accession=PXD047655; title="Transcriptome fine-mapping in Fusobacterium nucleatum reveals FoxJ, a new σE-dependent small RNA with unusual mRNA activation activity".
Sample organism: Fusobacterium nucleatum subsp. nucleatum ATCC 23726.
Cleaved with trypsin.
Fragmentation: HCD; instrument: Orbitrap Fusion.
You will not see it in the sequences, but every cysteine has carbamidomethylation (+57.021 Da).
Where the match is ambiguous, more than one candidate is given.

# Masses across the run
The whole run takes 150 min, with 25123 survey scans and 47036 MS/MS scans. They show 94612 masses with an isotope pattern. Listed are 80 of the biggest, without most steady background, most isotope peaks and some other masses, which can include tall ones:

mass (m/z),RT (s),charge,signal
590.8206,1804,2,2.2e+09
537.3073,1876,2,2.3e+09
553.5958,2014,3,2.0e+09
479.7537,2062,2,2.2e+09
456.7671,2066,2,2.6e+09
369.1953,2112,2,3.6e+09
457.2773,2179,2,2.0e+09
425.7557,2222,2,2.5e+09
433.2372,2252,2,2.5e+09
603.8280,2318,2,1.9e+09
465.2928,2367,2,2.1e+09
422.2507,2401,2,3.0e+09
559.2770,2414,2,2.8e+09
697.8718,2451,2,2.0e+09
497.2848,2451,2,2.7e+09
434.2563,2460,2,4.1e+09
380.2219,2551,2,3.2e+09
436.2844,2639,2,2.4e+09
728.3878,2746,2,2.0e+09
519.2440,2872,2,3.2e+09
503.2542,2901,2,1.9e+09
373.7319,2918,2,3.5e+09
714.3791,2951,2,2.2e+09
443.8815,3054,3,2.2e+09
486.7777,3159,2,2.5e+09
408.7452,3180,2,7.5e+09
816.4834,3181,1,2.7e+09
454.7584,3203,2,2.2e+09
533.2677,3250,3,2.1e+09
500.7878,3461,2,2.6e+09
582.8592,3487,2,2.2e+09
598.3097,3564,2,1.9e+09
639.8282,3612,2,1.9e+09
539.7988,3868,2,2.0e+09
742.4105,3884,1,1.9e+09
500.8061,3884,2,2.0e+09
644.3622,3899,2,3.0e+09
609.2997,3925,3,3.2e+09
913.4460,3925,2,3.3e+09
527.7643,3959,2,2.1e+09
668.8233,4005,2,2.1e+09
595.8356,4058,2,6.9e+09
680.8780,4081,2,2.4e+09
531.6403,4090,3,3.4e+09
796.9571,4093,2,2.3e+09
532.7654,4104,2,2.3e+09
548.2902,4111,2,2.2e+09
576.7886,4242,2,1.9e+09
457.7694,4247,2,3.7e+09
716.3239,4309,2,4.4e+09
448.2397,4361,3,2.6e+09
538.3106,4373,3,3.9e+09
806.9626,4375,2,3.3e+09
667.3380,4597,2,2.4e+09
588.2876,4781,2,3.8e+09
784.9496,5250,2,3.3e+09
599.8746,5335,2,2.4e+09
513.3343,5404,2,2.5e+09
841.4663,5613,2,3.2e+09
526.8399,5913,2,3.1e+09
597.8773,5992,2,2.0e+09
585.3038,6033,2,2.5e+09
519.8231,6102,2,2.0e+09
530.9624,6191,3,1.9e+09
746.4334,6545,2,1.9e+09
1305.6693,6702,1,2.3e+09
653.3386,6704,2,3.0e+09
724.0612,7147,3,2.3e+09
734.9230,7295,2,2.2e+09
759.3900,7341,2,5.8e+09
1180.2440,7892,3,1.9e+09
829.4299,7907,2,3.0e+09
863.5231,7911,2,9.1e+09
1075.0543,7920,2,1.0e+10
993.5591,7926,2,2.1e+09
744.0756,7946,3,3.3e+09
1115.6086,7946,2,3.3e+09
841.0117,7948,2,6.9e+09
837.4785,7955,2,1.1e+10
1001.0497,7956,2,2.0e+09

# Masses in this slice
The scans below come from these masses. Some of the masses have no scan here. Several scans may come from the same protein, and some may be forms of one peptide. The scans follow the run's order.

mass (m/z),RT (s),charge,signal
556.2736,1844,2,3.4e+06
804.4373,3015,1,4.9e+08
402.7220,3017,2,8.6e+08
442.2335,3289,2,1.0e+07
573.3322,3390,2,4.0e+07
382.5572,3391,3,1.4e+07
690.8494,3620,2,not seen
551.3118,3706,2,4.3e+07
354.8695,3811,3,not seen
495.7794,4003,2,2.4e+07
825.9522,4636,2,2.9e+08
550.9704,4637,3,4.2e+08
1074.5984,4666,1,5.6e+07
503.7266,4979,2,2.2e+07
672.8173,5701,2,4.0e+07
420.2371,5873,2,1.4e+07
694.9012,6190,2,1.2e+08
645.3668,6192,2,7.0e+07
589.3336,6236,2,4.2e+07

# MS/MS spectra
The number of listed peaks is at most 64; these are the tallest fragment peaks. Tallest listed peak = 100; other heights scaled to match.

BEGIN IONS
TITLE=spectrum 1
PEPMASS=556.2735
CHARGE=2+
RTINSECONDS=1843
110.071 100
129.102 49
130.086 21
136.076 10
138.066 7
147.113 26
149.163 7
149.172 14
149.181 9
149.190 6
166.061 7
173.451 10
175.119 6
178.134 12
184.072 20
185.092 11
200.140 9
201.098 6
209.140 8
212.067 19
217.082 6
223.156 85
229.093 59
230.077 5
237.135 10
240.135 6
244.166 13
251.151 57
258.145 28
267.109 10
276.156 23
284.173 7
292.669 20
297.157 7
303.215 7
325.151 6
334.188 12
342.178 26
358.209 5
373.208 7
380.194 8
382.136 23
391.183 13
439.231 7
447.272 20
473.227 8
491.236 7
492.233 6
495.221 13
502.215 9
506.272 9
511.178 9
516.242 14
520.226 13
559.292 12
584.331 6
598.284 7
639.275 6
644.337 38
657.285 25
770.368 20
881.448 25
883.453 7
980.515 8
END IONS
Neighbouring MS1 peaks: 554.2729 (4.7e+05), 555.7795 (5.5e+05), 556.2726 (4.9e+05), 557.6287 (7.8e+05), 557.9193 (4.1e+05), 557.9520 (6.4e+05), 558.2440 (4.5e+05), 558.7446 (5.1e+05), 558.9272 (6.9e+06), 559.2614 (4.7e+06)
Peak identities: 110.071 (imm. H), 229.093 (b2), 129.102 (y1-H2O), 258.145 (y2-H2O), 342.178 (b3), 147.113 (y1), 657.285 (y5), 382.136 (internal HEN(deam)), 276.156 (y2), 130.086 (y1-NH3), 770.368 (y6), 212.067 (b2-NH3), 391.183 (y3), 495.221 (internal IHEN(deam)), 520.226 (y4), 502.215 (y4-H2O), 511.178 (internal HEN(deam)E), 380.194 (internal IHE), 883.453 (y7), 325.151 (b3-NH3), 201.098 (a2), 639.275 (y5-H2O)
Potential peptides:
1. NNIIHEN(deam)EK 99%
Protein: Glucose-1-phosphate adenylyltransferase, GlgD subunit (glgD, D5RDM0)

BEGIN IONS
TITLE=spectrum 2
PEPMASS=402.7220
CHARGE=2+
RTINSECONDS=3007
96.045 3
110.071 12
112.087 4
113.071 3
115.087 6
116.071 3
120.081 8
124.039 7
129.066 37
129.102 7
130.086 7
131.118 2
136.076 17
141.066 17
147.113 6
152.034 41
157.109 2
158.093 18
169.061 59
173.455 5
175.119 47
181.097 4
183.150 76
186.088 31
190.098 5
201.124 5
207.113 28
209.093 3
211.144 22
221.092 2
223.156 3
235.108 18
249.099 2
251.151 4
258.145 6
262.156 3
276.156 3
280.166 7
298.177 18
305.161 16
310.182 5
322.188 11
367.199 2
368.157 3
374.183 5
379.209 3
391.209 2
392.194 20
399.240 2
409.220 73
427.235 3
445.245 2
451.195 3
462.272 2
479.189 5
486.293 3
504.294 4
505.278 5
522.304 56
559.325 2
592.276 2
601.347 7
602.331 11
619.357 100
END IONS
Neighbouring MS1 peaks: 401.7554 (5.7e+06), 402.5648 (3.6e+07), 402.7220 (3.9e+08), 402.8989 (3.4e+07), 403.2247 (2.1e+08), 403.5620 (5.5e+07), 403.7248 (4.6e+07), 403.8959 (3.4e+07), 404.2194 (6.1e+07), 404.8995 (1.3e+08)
Peak identities: 619.357 (y5), 183.150 (internal PI-CO), 409.220 (y3), 169.061 (b2-NH3), 522.304 (y4), 175.119 (y1), 186.088 (b2), 207.113 (internal SF-CO), 211.144 (internal PI), 392.194 (y3-NH3), 298.177 (internal PIS), 235.108 (internal SF), 158.093 (a2), 305.161 (y2-NH3), 602.331 (y5-NH3), 322.188 (y2), 120.081 (imm. F), 280.166 (internal PIS-H2O), 601.347 (y5-H2O), 505.278 (y4-NH3), 310.182 (y5 2+), 201.124 (internal IS), 112.087 (imm. R-NH3), 504.294 (y4-H2O), 391.209 (y3-H2O), 445.245 (internal PISF), 157.109 (y1-H2O)
Potential peptides:
1. GQPISFR 99%
Protein: Glutamate dehydrogenase (gluD, D5RE87)

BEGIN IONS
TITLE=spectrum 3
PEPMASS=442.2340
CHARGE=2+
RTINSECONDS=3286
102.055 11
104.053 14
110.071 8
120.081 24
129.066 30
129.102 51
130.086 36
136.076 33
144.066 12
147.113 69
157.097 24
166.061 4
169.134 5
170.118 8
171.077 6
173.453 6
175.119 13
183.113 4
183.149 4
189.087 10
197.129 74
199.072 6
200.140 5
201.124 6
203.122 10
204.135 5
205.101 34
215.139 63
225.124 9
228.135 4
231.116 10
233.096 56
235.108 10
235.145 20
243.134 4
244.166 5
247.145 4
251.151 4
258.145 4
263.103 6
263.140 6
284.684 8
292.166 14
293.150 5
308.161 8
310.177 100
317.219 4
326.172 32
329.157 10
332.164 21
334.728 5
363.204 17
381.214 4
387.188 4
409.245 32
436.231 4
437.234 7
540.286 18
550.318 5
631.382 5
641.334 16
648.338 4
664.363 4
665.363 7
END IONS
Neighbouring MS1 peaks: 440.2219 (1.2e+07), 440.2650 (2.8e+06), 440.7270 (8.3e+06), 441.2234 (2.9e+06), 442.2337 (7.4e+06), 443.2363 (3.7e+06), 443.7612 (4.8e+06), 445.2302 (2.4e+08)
Peak identities: 310.177 (y2), 147.113 (y1), 215.139 (a2), 233.096 (internal TM), 129.102 (y1-H2O), 130.086 (y1-NH3), 205.101 (internal TM-CO), 136.076 (imm. Y), 409.245 (y3), 326.172 (b3-H2O), 332.164 (internal TMV), 235.145 (internal VY-CO), 540.286 (y4), 641.334 (y5), 104.053 (imm. M), 292.166 (y2-H2O), 102.055 (a1), 203.122 (internal MV-CO), 231.116 (internal MV), 225.124 (b2-H2O), 263.140 (internal VY), 293.150 (y2-NH3), 243.134 (b2)
Potential peptides:
1. EITMVYK 99%
Protein: Glucose-1-phosphate adenylyltransferase, GlgD subunit (glgD, D5RDM0)

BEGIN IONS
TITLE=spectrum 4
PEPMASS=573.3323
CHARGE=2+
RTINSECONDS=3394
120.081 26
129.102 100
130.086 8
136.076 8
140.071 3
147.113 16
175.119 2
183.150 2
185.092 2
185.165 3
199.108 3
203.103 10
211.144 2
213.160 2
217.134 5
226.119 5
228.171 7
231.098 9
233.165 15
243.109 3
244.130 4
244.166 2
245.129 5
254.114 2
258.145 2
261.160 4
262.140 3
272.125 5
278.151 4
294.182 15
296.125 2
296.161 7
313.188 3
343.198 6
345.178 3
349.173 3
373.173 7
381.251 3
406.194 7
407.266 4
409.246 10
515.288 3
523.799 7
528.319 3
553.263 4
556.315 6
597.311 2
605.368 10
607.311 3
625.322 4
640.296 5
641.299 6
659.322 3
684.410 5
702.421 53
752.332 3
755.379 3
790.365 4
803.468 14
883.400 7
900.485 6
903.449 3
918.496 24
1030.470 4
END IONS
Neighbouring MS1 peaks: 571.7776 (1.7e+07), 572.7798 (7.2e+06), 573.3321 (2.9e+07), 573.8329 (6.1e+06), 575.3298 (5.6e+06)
Peak identities: 129.102 (y1-H2O), 702.421 (y6), 120.081 (imm. F), 918.496 (y8), 147.113 (y1), 294.182 (y2), 803.468 (y7), 409.246 (internal PPTL), 605.368 (y5), 130.086 (y1-NH3), 523.799 (y9 2+), 228.171 (b2), 296.161 (internal TPP), 900.485 (y8-H2O), 556.315 (internal PPTLF), 343.198 (b3), 684.410 (y6-H2O), 407.266 (y3), 278.151 (internal TPP-H2O), 345.178 (internal KDT), 515.288 (y9-NH3 2+), 211.144 (b2-NH3)
Potential peptides:
1. VKDTPPTLFK 99%
Protein: Glucose-1-phosphate adenylyltransferase, GlgD subunit (glgD, D5RDM0)
Likely co-fragmented peptide: IFNQSFGSDK, 2+, precursor 571.78. Ions: 261.160 (b2), 262.140 (y2), 349.173 (y3), 406.194 (y4), 553.263 (y5), 640.296 (y6)

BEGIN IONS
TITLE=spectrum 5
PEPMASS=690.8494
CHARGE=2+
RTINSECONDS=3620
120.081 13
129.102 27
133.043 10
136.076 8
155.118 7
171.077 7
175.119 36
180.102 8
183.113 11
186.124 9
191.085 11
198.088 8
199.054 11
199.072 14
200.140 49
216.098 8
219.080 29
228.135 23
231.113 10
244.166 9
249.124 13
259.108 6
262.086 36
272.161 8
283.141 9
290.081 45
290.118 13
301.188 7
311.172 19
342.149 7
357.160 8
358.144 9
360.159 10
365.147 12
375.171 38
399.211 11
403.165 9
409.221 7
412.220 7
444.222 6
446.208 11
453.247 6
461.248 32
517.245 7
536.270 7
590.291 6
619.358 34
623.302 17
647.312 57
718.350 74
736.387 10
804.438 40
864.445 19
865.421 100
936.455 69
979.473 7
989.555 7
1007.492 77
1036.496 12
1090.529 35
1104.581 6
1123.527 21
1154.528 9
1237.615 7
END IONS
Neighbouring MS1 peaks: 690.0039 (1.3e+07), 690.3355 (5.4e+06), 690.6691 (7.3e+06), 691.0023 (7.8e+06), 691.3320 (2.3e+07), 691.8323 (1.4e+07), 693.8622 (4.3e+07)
Compared with scan 2, this peptide measures about 576.25 Da heavier. Shared peaks include scan 2's y1, y3 and y5.
Peak identities: 804.438 (y7), 175.119 (y1), 619.358 (y5), 120.081 (imm. F), 249.124 (a2), 989.555 (y9), 409.221 (y3), 1104.581 (y10), 259.108 (b2-H2O)
Potential peptides:
1. EFDGKGQPISFR 90%
Protein: Glutamate dehydrogenase (gluD, D5RE87)

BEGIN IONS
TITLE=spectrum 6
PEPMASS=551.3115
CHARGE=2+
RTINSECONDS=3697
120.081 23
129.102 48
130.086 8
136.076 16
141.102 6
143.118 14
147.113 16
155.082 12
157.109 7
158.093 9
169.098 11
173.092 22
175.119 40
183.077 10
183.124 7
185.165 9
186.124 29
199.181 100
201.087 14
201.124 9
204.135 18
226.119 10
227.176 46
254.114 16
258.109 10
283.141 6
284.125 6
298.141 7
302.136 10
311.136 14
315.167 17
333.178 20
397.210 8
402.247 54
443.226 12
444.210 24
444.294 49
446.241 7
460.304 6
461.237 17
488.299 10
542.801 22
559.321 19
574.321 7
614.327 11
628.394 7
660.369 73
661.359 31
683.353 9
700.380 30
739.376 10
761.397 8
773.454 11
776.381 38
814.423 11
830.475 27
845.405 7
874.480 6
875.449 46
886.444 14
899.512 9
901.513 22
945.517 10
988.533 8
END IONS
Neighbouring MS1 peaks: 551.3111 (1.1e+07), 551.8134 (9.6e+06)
Peak identities: 199.181 (a2), 129.102 (y1-H2O), 227.176 (b2), 875.449 (y8), 776.381 (y7), 661.359 (y6), 186.124 (y2-H2O), 444.210 (y4-NH3), 542.801 (precursor-NH3 2+), 333.178 (y3), 204.135 (y2), 315.167 (y3-H2O), 461.237 (y4), 147.113 (y1), 443.226 (y4-H2O), 302.136 (internal VDS), 988.533 (y9), 130.086 (y1-NH3), 574.321 (y5), 284.125 (internal VDS-H2O)
Potential peptides:
1. LLVDSIQEGK 99%
Protein: Glucose-1-phosphate adenylyltransferase, GlgD subunit (glgD, D5RDM0)
Likely co-fragmented peptide: EAAGITDGLVR, 2+, precursor 551.30. Ions: 175.119 (y1), 201.087 (b2), 444.294 (y4), 559.321 (y5), 660.369 (y6), 773.454 (y7), 830.475 (y8), 901.513 (y9)

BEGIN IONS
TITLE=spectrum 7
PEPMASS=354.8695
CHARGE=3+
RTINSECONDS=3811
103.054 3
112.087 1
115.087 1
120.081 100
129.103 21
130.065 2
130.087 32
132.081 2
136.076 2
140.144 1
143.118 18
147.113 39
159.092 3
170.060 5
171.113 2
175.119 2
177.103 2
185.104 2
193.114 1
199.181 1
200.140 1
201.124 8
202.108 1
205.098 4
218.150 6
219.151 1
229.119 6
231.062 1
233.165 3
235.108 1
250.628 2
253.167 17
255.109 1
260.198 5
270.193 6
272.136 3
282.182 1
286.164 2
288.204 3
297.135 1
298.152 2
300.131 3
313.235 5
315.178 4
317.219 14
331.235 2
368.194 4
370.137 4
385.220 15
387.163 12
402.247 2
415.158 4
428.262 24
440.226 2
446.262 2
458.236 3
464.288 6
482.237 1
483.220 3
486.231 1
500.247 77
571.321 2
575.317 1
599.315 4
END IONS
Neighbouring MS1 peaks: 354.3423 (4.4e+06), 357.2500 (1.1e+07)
Peak identities: 120.081 (imm. F), 500.247 (b4), 147.113 (y1), 130.087 (y1-NH3), 129.103 (y1-H2O), 143.118 (internal GI-CO), 253.167 (b2-NH3), 385.220 (b3), 317.219 (y3), 387.163 (internal RDD), 464.288 (y4), 270.193 (b2), 260.198 (y2), 205.098 (internal FG), 368.194 (b3-NH3), 599.315 (b5), 272.136 (internal RD), 483.220 (b4-NH3), 171.113 (internal GI), 177.103 (internal FG-CO), 250.628 (b4 2+), 571.321 (a5), 482.237 (b4-H2O), 282.182 (y5 2+), 112.087 (imm. R-NH3), 193.114 (b3 2+), 486.231 (internal RDDV), 231.062 (internal DD)
Potential peptides:
1. IRDDVFGIK 99%
Protein: Glucose-1-phosphate adenylyltransferase, GlgD subunit (glgD, D5RDM0)

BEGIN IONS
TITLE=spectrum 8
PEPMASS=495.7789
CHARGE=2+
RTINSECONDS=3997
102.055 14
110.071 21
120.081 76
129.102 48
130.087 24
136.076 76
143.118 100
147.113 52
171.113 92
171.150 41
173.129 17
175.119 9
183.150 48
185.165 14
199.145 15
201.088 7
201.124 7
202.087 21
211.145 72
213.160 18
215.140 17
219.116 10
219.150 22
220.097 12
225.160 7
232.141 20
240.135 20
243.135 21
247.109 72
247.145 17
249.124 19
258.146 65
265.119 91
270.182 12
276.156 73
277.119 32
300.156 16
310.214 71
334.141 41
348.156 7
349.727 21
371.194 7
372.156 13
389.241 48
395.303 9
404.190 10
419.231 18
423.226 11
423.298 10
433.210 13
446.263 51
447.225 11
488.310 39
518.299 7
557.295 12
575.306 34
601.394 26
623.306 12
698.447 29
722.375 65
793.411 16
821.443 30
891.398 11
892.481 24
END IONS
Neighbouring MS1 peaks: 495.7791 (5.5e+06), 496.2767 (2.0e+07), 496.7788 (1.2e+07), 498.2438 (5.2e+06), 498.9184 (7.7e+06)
Peak identities: 265.119 (a2), 136.076 (imm. Y), 276.156 (y2), 310.214 (internal PLV), 258.146 (y2-H2O), 147.113 (y1), 129.102 (y1-H2O), 389.241 (y3), 488.310 (y4), 698.447 (y6), 601.394 (y5), 130.087 (y1-NH3), 349.727 (y6 2+), 102.055 (a1), 372.156 (b3-H2O), 423.298 (internal PLVI)
Potential peptides:
1. EYPLVIEK 98%
Protein: Glucose-1-phosphate adenylyltransferase, GlgD subunit (glgD, D5RDM0)
Likely co-fragmented peptide: VAVFEGIEK, 2+, precursor 496.28. Ions: 171.113 (b2), 270.182 (b3), 446.263 (y4), 575.306 (y5), 722.375 (y6), 821.443 (y7), 892.481 (y8)

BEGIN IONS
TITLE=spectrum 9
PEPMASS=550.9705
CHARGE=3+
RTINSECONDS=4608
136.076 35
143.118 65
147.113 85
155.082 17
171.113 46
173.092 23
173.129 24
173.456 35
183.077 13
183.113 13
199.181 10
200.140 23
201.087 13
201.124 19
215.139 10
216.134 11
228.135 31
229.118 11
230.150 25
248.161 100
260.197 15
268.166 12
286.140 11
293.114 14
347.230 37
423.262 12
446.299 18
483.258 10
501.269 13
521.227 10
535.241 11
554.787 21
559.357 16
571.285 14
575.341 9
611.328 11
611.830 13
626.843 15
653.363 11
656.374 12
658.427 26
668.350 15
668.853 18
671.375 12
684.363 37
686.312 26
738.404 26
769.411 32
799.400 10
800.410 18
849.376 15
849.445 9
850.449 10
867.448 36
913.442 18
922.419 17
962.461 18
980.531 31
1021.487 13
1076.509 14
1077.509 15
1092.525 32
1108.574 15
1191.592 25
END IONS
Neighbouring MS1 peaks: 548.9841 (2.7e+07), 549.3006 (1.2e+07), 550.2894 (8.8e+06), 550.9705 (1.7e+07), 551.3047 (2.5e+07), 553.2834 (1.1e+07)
Peak identities: 248.161 (y2), 147.113 (y1), 143.118 (a2), 171.113 (b2), 347.230 (y3), 684.363 (y12 2+), 867.448 (y7), 136.076 (imm. Y), 769.411 (y14 2+), 980.531 (y8), 738.404 (y6), 230.150 (y2-H2O), 173.129 (internal VT-CO), 201.124 (internal VT), 446.299 (y4), 626.843 (y11 2+), 293.114 (internal EY), 183.113 (internal VT-H2O), 671.375 (b7), 535.241 (internal LEYE), 216.134 (internal SK), 653.363 (b7-H2O), 229.118 (internal ID), 286.140 (internal GID), 215.139 (y4-NH3 2+), 850.449 (y7-H2O 13C), 521.227 (internal EYEV), 575.341 (y5), 849.445 (y7-H2O)
Potential peptides:
1. IGIDGSKLEYEVVTK 99%
Protein: a variant or close relative of Acetate kinase (ackA, Q8RED7)

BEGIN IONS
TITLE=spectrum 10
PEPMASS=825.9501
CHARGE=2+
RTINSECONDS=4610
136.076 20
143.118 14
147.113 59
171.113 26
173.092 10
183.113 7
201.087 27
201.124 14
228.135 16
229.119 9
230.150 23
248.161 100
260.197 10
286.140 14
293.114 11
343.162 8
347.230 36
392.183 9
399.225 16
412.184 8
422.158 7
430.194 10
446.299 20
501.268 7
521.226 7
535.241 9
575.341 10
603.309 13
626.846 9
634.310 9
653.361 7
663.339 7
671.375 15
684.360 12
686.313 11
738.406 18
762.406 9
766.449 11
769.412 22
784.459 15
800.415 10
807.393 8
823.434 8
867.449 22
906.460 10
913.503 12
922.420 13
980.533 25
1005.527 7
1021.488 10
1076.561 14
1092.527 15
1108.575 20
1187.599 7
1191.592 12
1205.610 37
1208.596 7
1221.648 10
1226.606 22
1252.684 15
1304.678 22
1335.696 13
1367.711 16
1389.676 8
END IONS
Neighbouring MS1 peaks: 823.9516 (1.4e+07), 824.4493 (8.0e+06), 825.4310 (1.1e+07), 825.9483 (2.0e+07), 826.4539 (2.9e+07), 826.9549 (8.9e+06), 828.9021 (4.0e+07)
The same neutral mass as scan 9, in a different charge state and at about the same time. Shared peaks include scan 9's y4, y5, y6, y7, y8, y11 2+, y12 2+ and y14 2+.
Peak identities: 248.161 (y2), 147.113 (y1), 1205.610 (b11), 347.230 (y3), 171.113 (b2), 980.533 (y8), 230.150 (y2-H2O), 769.412 (y14 2+), 1304.678 (b12), 867.449 (y7), 136.076 (imm. Y), 446.299 (y4), 738.406 (y6), 399.225 (b4), 1367.711 (y12), 784.459 (b8), 1252.684 (y11), 671.375 (b7), 1076.561 (b10), 286.140 (internal GID), 201.124 (internal VT), 143.118 (a2), 603.309 (b11 2+), 913.503 (b9), 684.360 (y12 2+), 766.449 (b8-H2O), 293.114 (internal EY), 575.341 (y5), 535.241 (internal LEYE), 626.846 (y11 2+), 392.183 (internal YEV), 229.119 (internal ID), 343.162 (internal GIDG), 653.361 (b7-H2O), 422.158 (internal EYE), 183.113 (internal VT-H2O), 1187.599 (b11-H2O), 521.226 (internal EYEV)
Potential peptides:
1. IGIDGSKLEYEVVTK 99%
Protein: a variant or close relative of Acetate kinase (ackA, Q8RED7)

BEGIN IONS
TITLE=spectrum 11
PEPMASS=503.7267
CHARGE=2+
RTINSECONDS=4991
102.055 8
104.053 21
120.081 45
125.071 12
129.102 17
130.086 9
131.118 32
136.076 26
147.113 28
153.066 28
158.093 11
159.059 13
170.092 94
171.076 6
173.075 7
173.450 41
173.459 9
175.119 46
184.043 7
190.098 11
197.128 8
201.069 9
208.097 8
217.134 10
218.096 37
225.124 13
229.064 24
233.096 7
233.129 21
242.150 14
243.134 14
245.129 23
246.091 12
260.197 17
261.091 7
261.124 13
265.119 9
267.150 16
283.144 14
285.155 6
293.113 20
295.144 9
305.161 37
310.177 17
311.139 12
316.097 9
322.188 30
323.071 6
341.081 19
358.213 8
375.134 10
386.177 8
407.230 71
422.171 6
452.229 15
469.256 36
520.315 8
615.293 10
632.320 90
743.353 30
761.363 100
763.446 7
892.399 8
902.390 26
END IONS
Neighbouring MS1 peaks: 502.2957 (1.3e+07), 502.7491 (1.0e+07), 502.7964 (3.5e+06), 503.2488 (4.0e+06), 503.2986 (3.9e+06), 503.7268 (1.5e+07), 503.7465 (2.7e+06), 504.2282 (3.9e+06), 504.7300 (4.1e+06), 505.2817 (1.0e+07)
Peak identities: 761.363 (y5), 632.320 (y4), 175.119 (y1), 120.081 (imm. F), 218.096 (a2), 305.161 (y2-NH3), 469.256 (y3), 322.188 (y2), 743.353 (y5-H2O), 136.076 (imm. Y), 229.064 (b2-NH3), 104.053 (imm. M), 293.113 (internal EY), 267.150 (internal FF-CO), 452.229 (y3-NH3), 283.144 (internal YF-CO), 311.139 (internal YF), 246.091 (b2), 158.093 (y1-NH3), 375.134 (b3), 615.293 (y4-NH3), 265.119 (internal EY-CO), 295.144 (internal FF), 892.399 (y6), 102.055 (imm. E), 261.091 (internal ME), 233.096 (internal ME-CO)
Potential peptides:
1. NMEYFFR 99%
Protein: Glucose-1-phosphate adenylyltransferase, GlgD subunit (glgD, D5RDM0)

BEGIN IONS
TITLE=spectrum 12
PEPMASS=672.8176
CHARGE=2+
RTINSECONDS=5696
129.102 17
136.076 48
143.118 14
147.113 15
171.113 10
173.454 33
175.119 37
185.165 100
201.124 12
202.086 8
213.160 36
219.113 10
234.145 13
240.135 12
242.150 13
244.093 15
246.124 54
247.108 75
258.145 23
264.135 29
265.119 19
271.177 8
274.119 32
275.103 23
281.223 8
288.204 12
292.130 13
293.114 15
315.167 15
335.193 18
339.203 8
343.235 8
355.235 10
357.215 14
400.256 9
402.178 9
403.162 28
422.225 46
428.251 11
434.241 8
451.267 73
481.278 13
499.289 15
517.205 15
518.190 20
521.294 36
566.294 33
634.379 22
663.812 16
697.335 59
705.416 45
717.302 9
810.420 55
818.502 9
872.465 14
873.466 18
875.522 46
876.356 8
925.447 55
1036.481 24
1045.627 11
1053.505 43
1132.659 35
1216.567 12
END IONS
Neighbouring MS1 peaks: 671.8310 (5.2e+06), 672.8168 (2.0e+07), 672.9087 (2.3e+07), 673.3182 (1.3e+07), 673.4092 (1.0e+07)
Peak identities: 451.267 (y3), 697.335 (y5), 925.447 (y7), 810.420 (y6), 136.076 (imm. Y), 1053.505 (y8), 175.119 (y1), 566.294 (y4), 274.119 (b2-H2O), 264.135 (a2), 403.162 (b3-NH3), 1036.481 (y8-NH3), 275.103 (b2-NH3), 518.190 (b4-NH3), 663.812 (precursor-H2O 2+), 244.093 (internal QD), 517.205 (b4-H2O), 292.130 (b2), 1216.567 (y9), 288.204 (y2), 402.178 (b3-H2O), 434.241 (y3-NH3), 876.356 (b7-H2O), 271.177 (y2-NH3)
Potential peptides:
1. QYQDLMDYIR 99%
Protein: Glucose-1-phosphate adenylyltransferase, GlgD subunit (glgD, D5RDM0)
Likely co-fragmented peptide: VLSGLGIAIVSTSK, 2+, precursor 672.91. Ions: 147.113 (y1), 213.160 (b2), 234.145 (y2), 335.193 (y3), 357.215 (b4), 422.225 (y4), 521.294 (y5), 634.379 (y6), 705.416 (y7), 818.502 (y8), 875.522 (y9), 1045.627 (y11), 1132.659 (y12)

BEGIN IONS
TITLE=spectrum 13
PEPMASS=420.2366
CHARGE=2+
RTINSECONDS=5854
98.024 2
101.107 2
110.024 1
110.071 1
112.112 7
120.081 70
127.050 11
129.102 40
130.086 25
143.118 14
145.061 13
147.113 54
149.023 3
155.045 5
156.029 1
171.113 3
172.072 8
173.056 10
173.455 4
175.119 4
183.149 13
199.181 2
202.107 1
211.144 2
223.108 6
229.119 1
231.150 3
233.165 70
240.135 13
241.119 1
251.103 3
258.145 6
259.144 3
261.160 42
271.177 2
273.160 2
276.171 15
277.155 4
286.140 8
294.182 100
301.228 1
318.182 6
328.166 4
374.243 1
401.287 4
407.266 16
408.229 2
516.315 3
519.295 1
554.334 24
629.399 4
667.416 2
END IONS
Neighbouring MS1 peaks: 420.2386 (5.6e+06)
Peak identities: 294.182 (y2), 120.081 (imm. F), 233.165 (internal IF-CO), 147.113 (y1), 261.160 (internal IF), 129.102 (y1-H2O), 130.086 (y1-NH3), 554.334 (y4), 407.266 (y3), 276.171 (y2-H2O), 143.118 (internal GI-CO), 145.061 (a2), 173.056 (b2), 286.140 (b3), 318.182 (internal GIF), 258.145 (a3), 155.045 (b2-H2O), 277.155 (y2-NH3), 171.113 (internal GI), 101.107 (imm. K), 408.229 (internal FIF), 667.416 (y5), 374.243 (internal IFI)
Potential peptides:
1. DGIFIFK 99%
Protein: Glucose-1-phosphate adenylyltransferase, GlgD subunit (glgD, D5RDM0)

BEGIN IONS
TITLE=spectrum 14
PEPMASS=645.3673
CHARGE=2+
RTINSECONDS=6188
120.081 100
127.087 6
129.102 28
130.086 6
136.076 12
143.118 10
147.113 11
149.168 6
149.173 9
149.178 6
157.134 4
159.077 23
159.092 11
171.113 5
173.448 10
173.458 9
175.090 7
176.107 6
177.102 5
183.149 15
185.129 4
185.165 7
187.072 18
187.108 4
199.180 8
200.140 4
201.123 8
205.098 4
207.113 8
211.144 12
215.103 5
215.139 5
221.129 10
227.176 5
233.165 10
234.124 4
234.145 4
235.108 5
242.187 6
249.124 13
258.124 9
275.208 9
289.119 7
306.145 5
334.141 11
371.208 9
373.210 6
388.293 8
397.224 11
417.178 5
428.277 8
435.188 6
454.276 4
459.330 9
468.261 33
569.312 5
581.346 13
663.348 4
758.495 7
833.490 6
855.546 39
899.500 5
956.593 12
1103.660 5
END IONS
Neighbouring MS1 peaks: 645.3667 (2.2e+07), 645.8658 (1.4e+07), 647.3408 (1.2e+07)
Peak identities: 120.081 (imm. F), 855.546 (y7), 468.261 (internal PIWA), 129.102 (y1-H2O), 159.077 (a2), 187.072 (b2), 183.149 (internal PI-CO), 249.124 (internal FT), 581.346 (internal PIWAL), 956.593 (y8), 211.144 (internal PI), 334.141 (b3), 147.113 (y1), 159.092 (imm. W), 397.224 (internal PIW), 221.129 (internal FT-CO), 371.208 (internal IWA), 275.208 (y2), 258.124 (internal WA), 459.330 (y4), 388.293 (y3), 428.277 (y7 2+), 758.495 (y6), 242.187 (internal LK), 130.086 (y1-NH3), 435.188 (b4), 1103.660 (y9), 306.145 (a3), 417.178 (b4-H2O), 185.129 (internal AL), 157.134 (internal AL-CO)
Potential peptides:
1. DAFTPIWALKK 99%
Protein: Glutamate dehydrogenase (gluD, D5RE87)

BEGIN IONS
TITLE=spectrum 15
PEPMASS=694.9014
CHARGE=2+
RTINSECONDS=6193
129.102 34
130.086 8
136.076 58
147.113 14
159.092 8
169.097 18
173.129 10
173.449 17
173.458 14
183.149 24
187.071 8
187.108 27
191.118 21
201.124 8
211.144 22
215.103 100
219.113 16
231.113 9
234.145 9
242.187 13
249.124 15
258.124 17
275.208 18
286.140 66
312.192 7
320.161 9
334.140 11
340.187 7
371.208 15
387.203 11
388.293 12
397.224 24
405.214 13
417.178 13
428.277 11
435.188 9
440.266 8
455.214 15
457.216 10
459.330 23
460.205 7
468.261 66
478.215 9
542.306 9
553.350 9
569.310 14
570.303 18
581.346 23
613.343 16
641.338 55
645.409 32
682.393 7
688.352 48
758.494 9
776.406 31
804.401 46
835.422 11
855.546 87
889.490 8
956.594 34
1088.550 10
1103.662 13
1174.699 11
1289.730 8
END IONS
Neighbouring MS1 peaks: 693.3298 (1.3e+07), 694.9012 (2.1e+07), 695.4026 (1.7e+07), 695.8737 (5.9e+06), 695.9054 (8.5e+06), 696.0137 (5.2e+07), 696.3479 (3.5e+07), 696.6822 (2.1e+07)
Compared with scan 14, this peptide measures about 99.07 Da heavier. The two peak together, so the shorter may have broken off the longer in the ion source. Shared peaks include scan 14's y2, y3, y4, y6, y7, y7 2+, y8 and y9. Shifted by that mass: that scan's b2 to 286.140 (b3 here).
Peak identities: 215.103 (b2), 855.546 (y7), 468.261 (internal PIWA), 286.140 (b3), 956.594 (y8), 129.102 (y1-H2O), 645.409 (y5), 187.108 (a2), 397.224 (internal PIW), 459.330 (y4), 581.346 (internal PIWAL), 275.208 (y2), 371.208 (internal IWA), 147.113 (y1), 1103.662 (y9), 388.293 (y3), 1174.699 (y10), 334.140 (internal DAF), 428.277 (y7 2+), 435.188 (internal DAFT), 320.161 (internal AFT), 758.494 (y6), 130.086 (y1-NH3), 159.092 (imm. W), 1289.730 (y11), 312.192 (internal TPI)
Potential peptides:
1. VDAFTPIWALKK 99%
Protein: Glutamate dehydrogenase (gluD, D5RE87)

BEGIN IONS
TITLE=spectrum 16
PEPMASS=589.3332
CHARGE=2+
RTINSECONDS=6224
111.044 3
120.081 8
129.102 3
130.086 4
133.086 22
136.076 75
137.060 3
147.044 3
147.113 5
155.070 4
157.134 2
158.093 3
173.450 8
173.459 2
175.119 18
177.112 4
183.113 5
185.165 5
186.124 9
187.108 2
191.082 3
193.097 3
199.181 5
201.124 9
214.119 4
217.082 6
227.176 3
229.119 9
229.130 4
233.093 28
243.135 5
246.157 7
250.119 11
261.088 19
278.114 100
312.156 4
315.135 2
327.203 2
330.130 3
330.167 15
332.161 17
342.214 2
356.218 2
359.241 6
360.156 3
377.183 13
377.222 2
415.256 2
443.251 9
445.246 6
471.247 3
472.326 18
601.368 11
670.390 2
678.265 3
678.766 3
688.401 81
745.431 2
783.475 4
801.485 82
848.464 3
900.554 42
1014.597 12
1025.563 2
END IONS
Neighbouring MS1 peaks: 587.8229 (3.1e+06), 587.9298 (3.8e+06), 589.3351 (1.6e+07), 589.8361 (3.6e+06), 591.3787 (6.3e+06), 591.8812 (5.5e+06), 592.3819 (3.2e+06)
Peak identities: 278.114 (b2), 801.485 (y7), 688.401 (y6), 136.076 (imm. Y), 900.554 (y8), 261.088 (b2-NH3), 175.119 (y1), 472.326 (y4), 330.167 (internal LSE), 377.183 (b3), 1014.597 (y9), 601.368 (y5), 250.119 (a2), 201.124 (internal LS), 186.124 (internal NV-CO), 443.251 (internal LSEL), 246.157 (y2), 359.241 (y3), 217.082 (internal SE), 199.181 (internal LI-CO), 243.135 (internal EL), 183.113 (internal LS-H2O), 214.119 (internal NV), 229.130 (y2-NH3), 783.475 (y7-H2O), 312.156 (internal LSE-H2O), 227.176 (internal LI), 158.093 (y1-NH3), 360.156 (b3-NH3), 670.390 (y6-H2O), 342.214 (y3-NH3), 356.218 (internal ELI), 327.203 (internal NVL)
Potential peptides:
1. YNVLSELIAR 50%
2. YNVLSEIIAR 50%
Protein: Glucose-1-phosphate adenylyltransferase, GlgD subunit (glgD, D5RDM0)

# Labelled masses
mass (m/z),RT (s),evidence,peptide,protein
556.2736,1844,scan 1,NNIIHEN(deam)EK,glgD
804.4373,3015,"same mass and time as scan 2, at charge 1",GQPISFR,gluD
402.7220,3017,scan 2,GQPISFR,gluD
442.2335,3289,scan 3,EITMVYK,glgD
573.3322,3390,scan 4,VKDTPPTLFK,glgD
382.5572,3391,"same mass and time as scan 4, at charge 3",VKDTPPTLFK,glgD
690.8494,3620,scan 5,EFDGKGQPISFR,gluD
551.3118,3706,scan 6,LLVDSIQEGK,glgD
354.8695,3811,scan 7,IRDDVFGIK,glgD
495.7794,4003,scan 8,EYPLVIEK,glgD
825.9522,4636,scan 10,IGIDGSKLEYEVVTK,a variant or close relative of ackA
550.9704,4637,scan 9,IGIDGSKLEYEVVTK,a variant or close relative of ackA
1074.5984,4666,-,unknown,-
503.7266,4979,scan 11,NMEYFFR,glgD
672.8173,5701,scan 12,QYQDLMDYIR,glgD
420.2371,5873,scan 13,DGIFIFK,glgD
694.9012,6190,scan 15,VDAFTPIWALKK,gluD
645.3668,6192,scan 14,DAFTPIWALKK,gluD
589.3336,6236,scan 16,YNVLSELIAR (I or L uncertain),glgD

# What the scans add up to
- Scans 1, 3, 4, 6, 7, 8, 11, 12, 13 and 16: 10 peptides of Glucose-1-phosphate adenylyltransferase, GlgD subunit (glgD, D5RDM0). These scans cover residues 83-89, 106-112, 144-150, 203-222, 259-267, 276-285, 347-355, 361-368 and 376-385 of its 387 residues.
- Scans 2, 5, 14 and 15: 4 peptides of Glutamate dehydrogenase (gluD, D5RE87). These scans cover residues 381-404 of its 425 residues.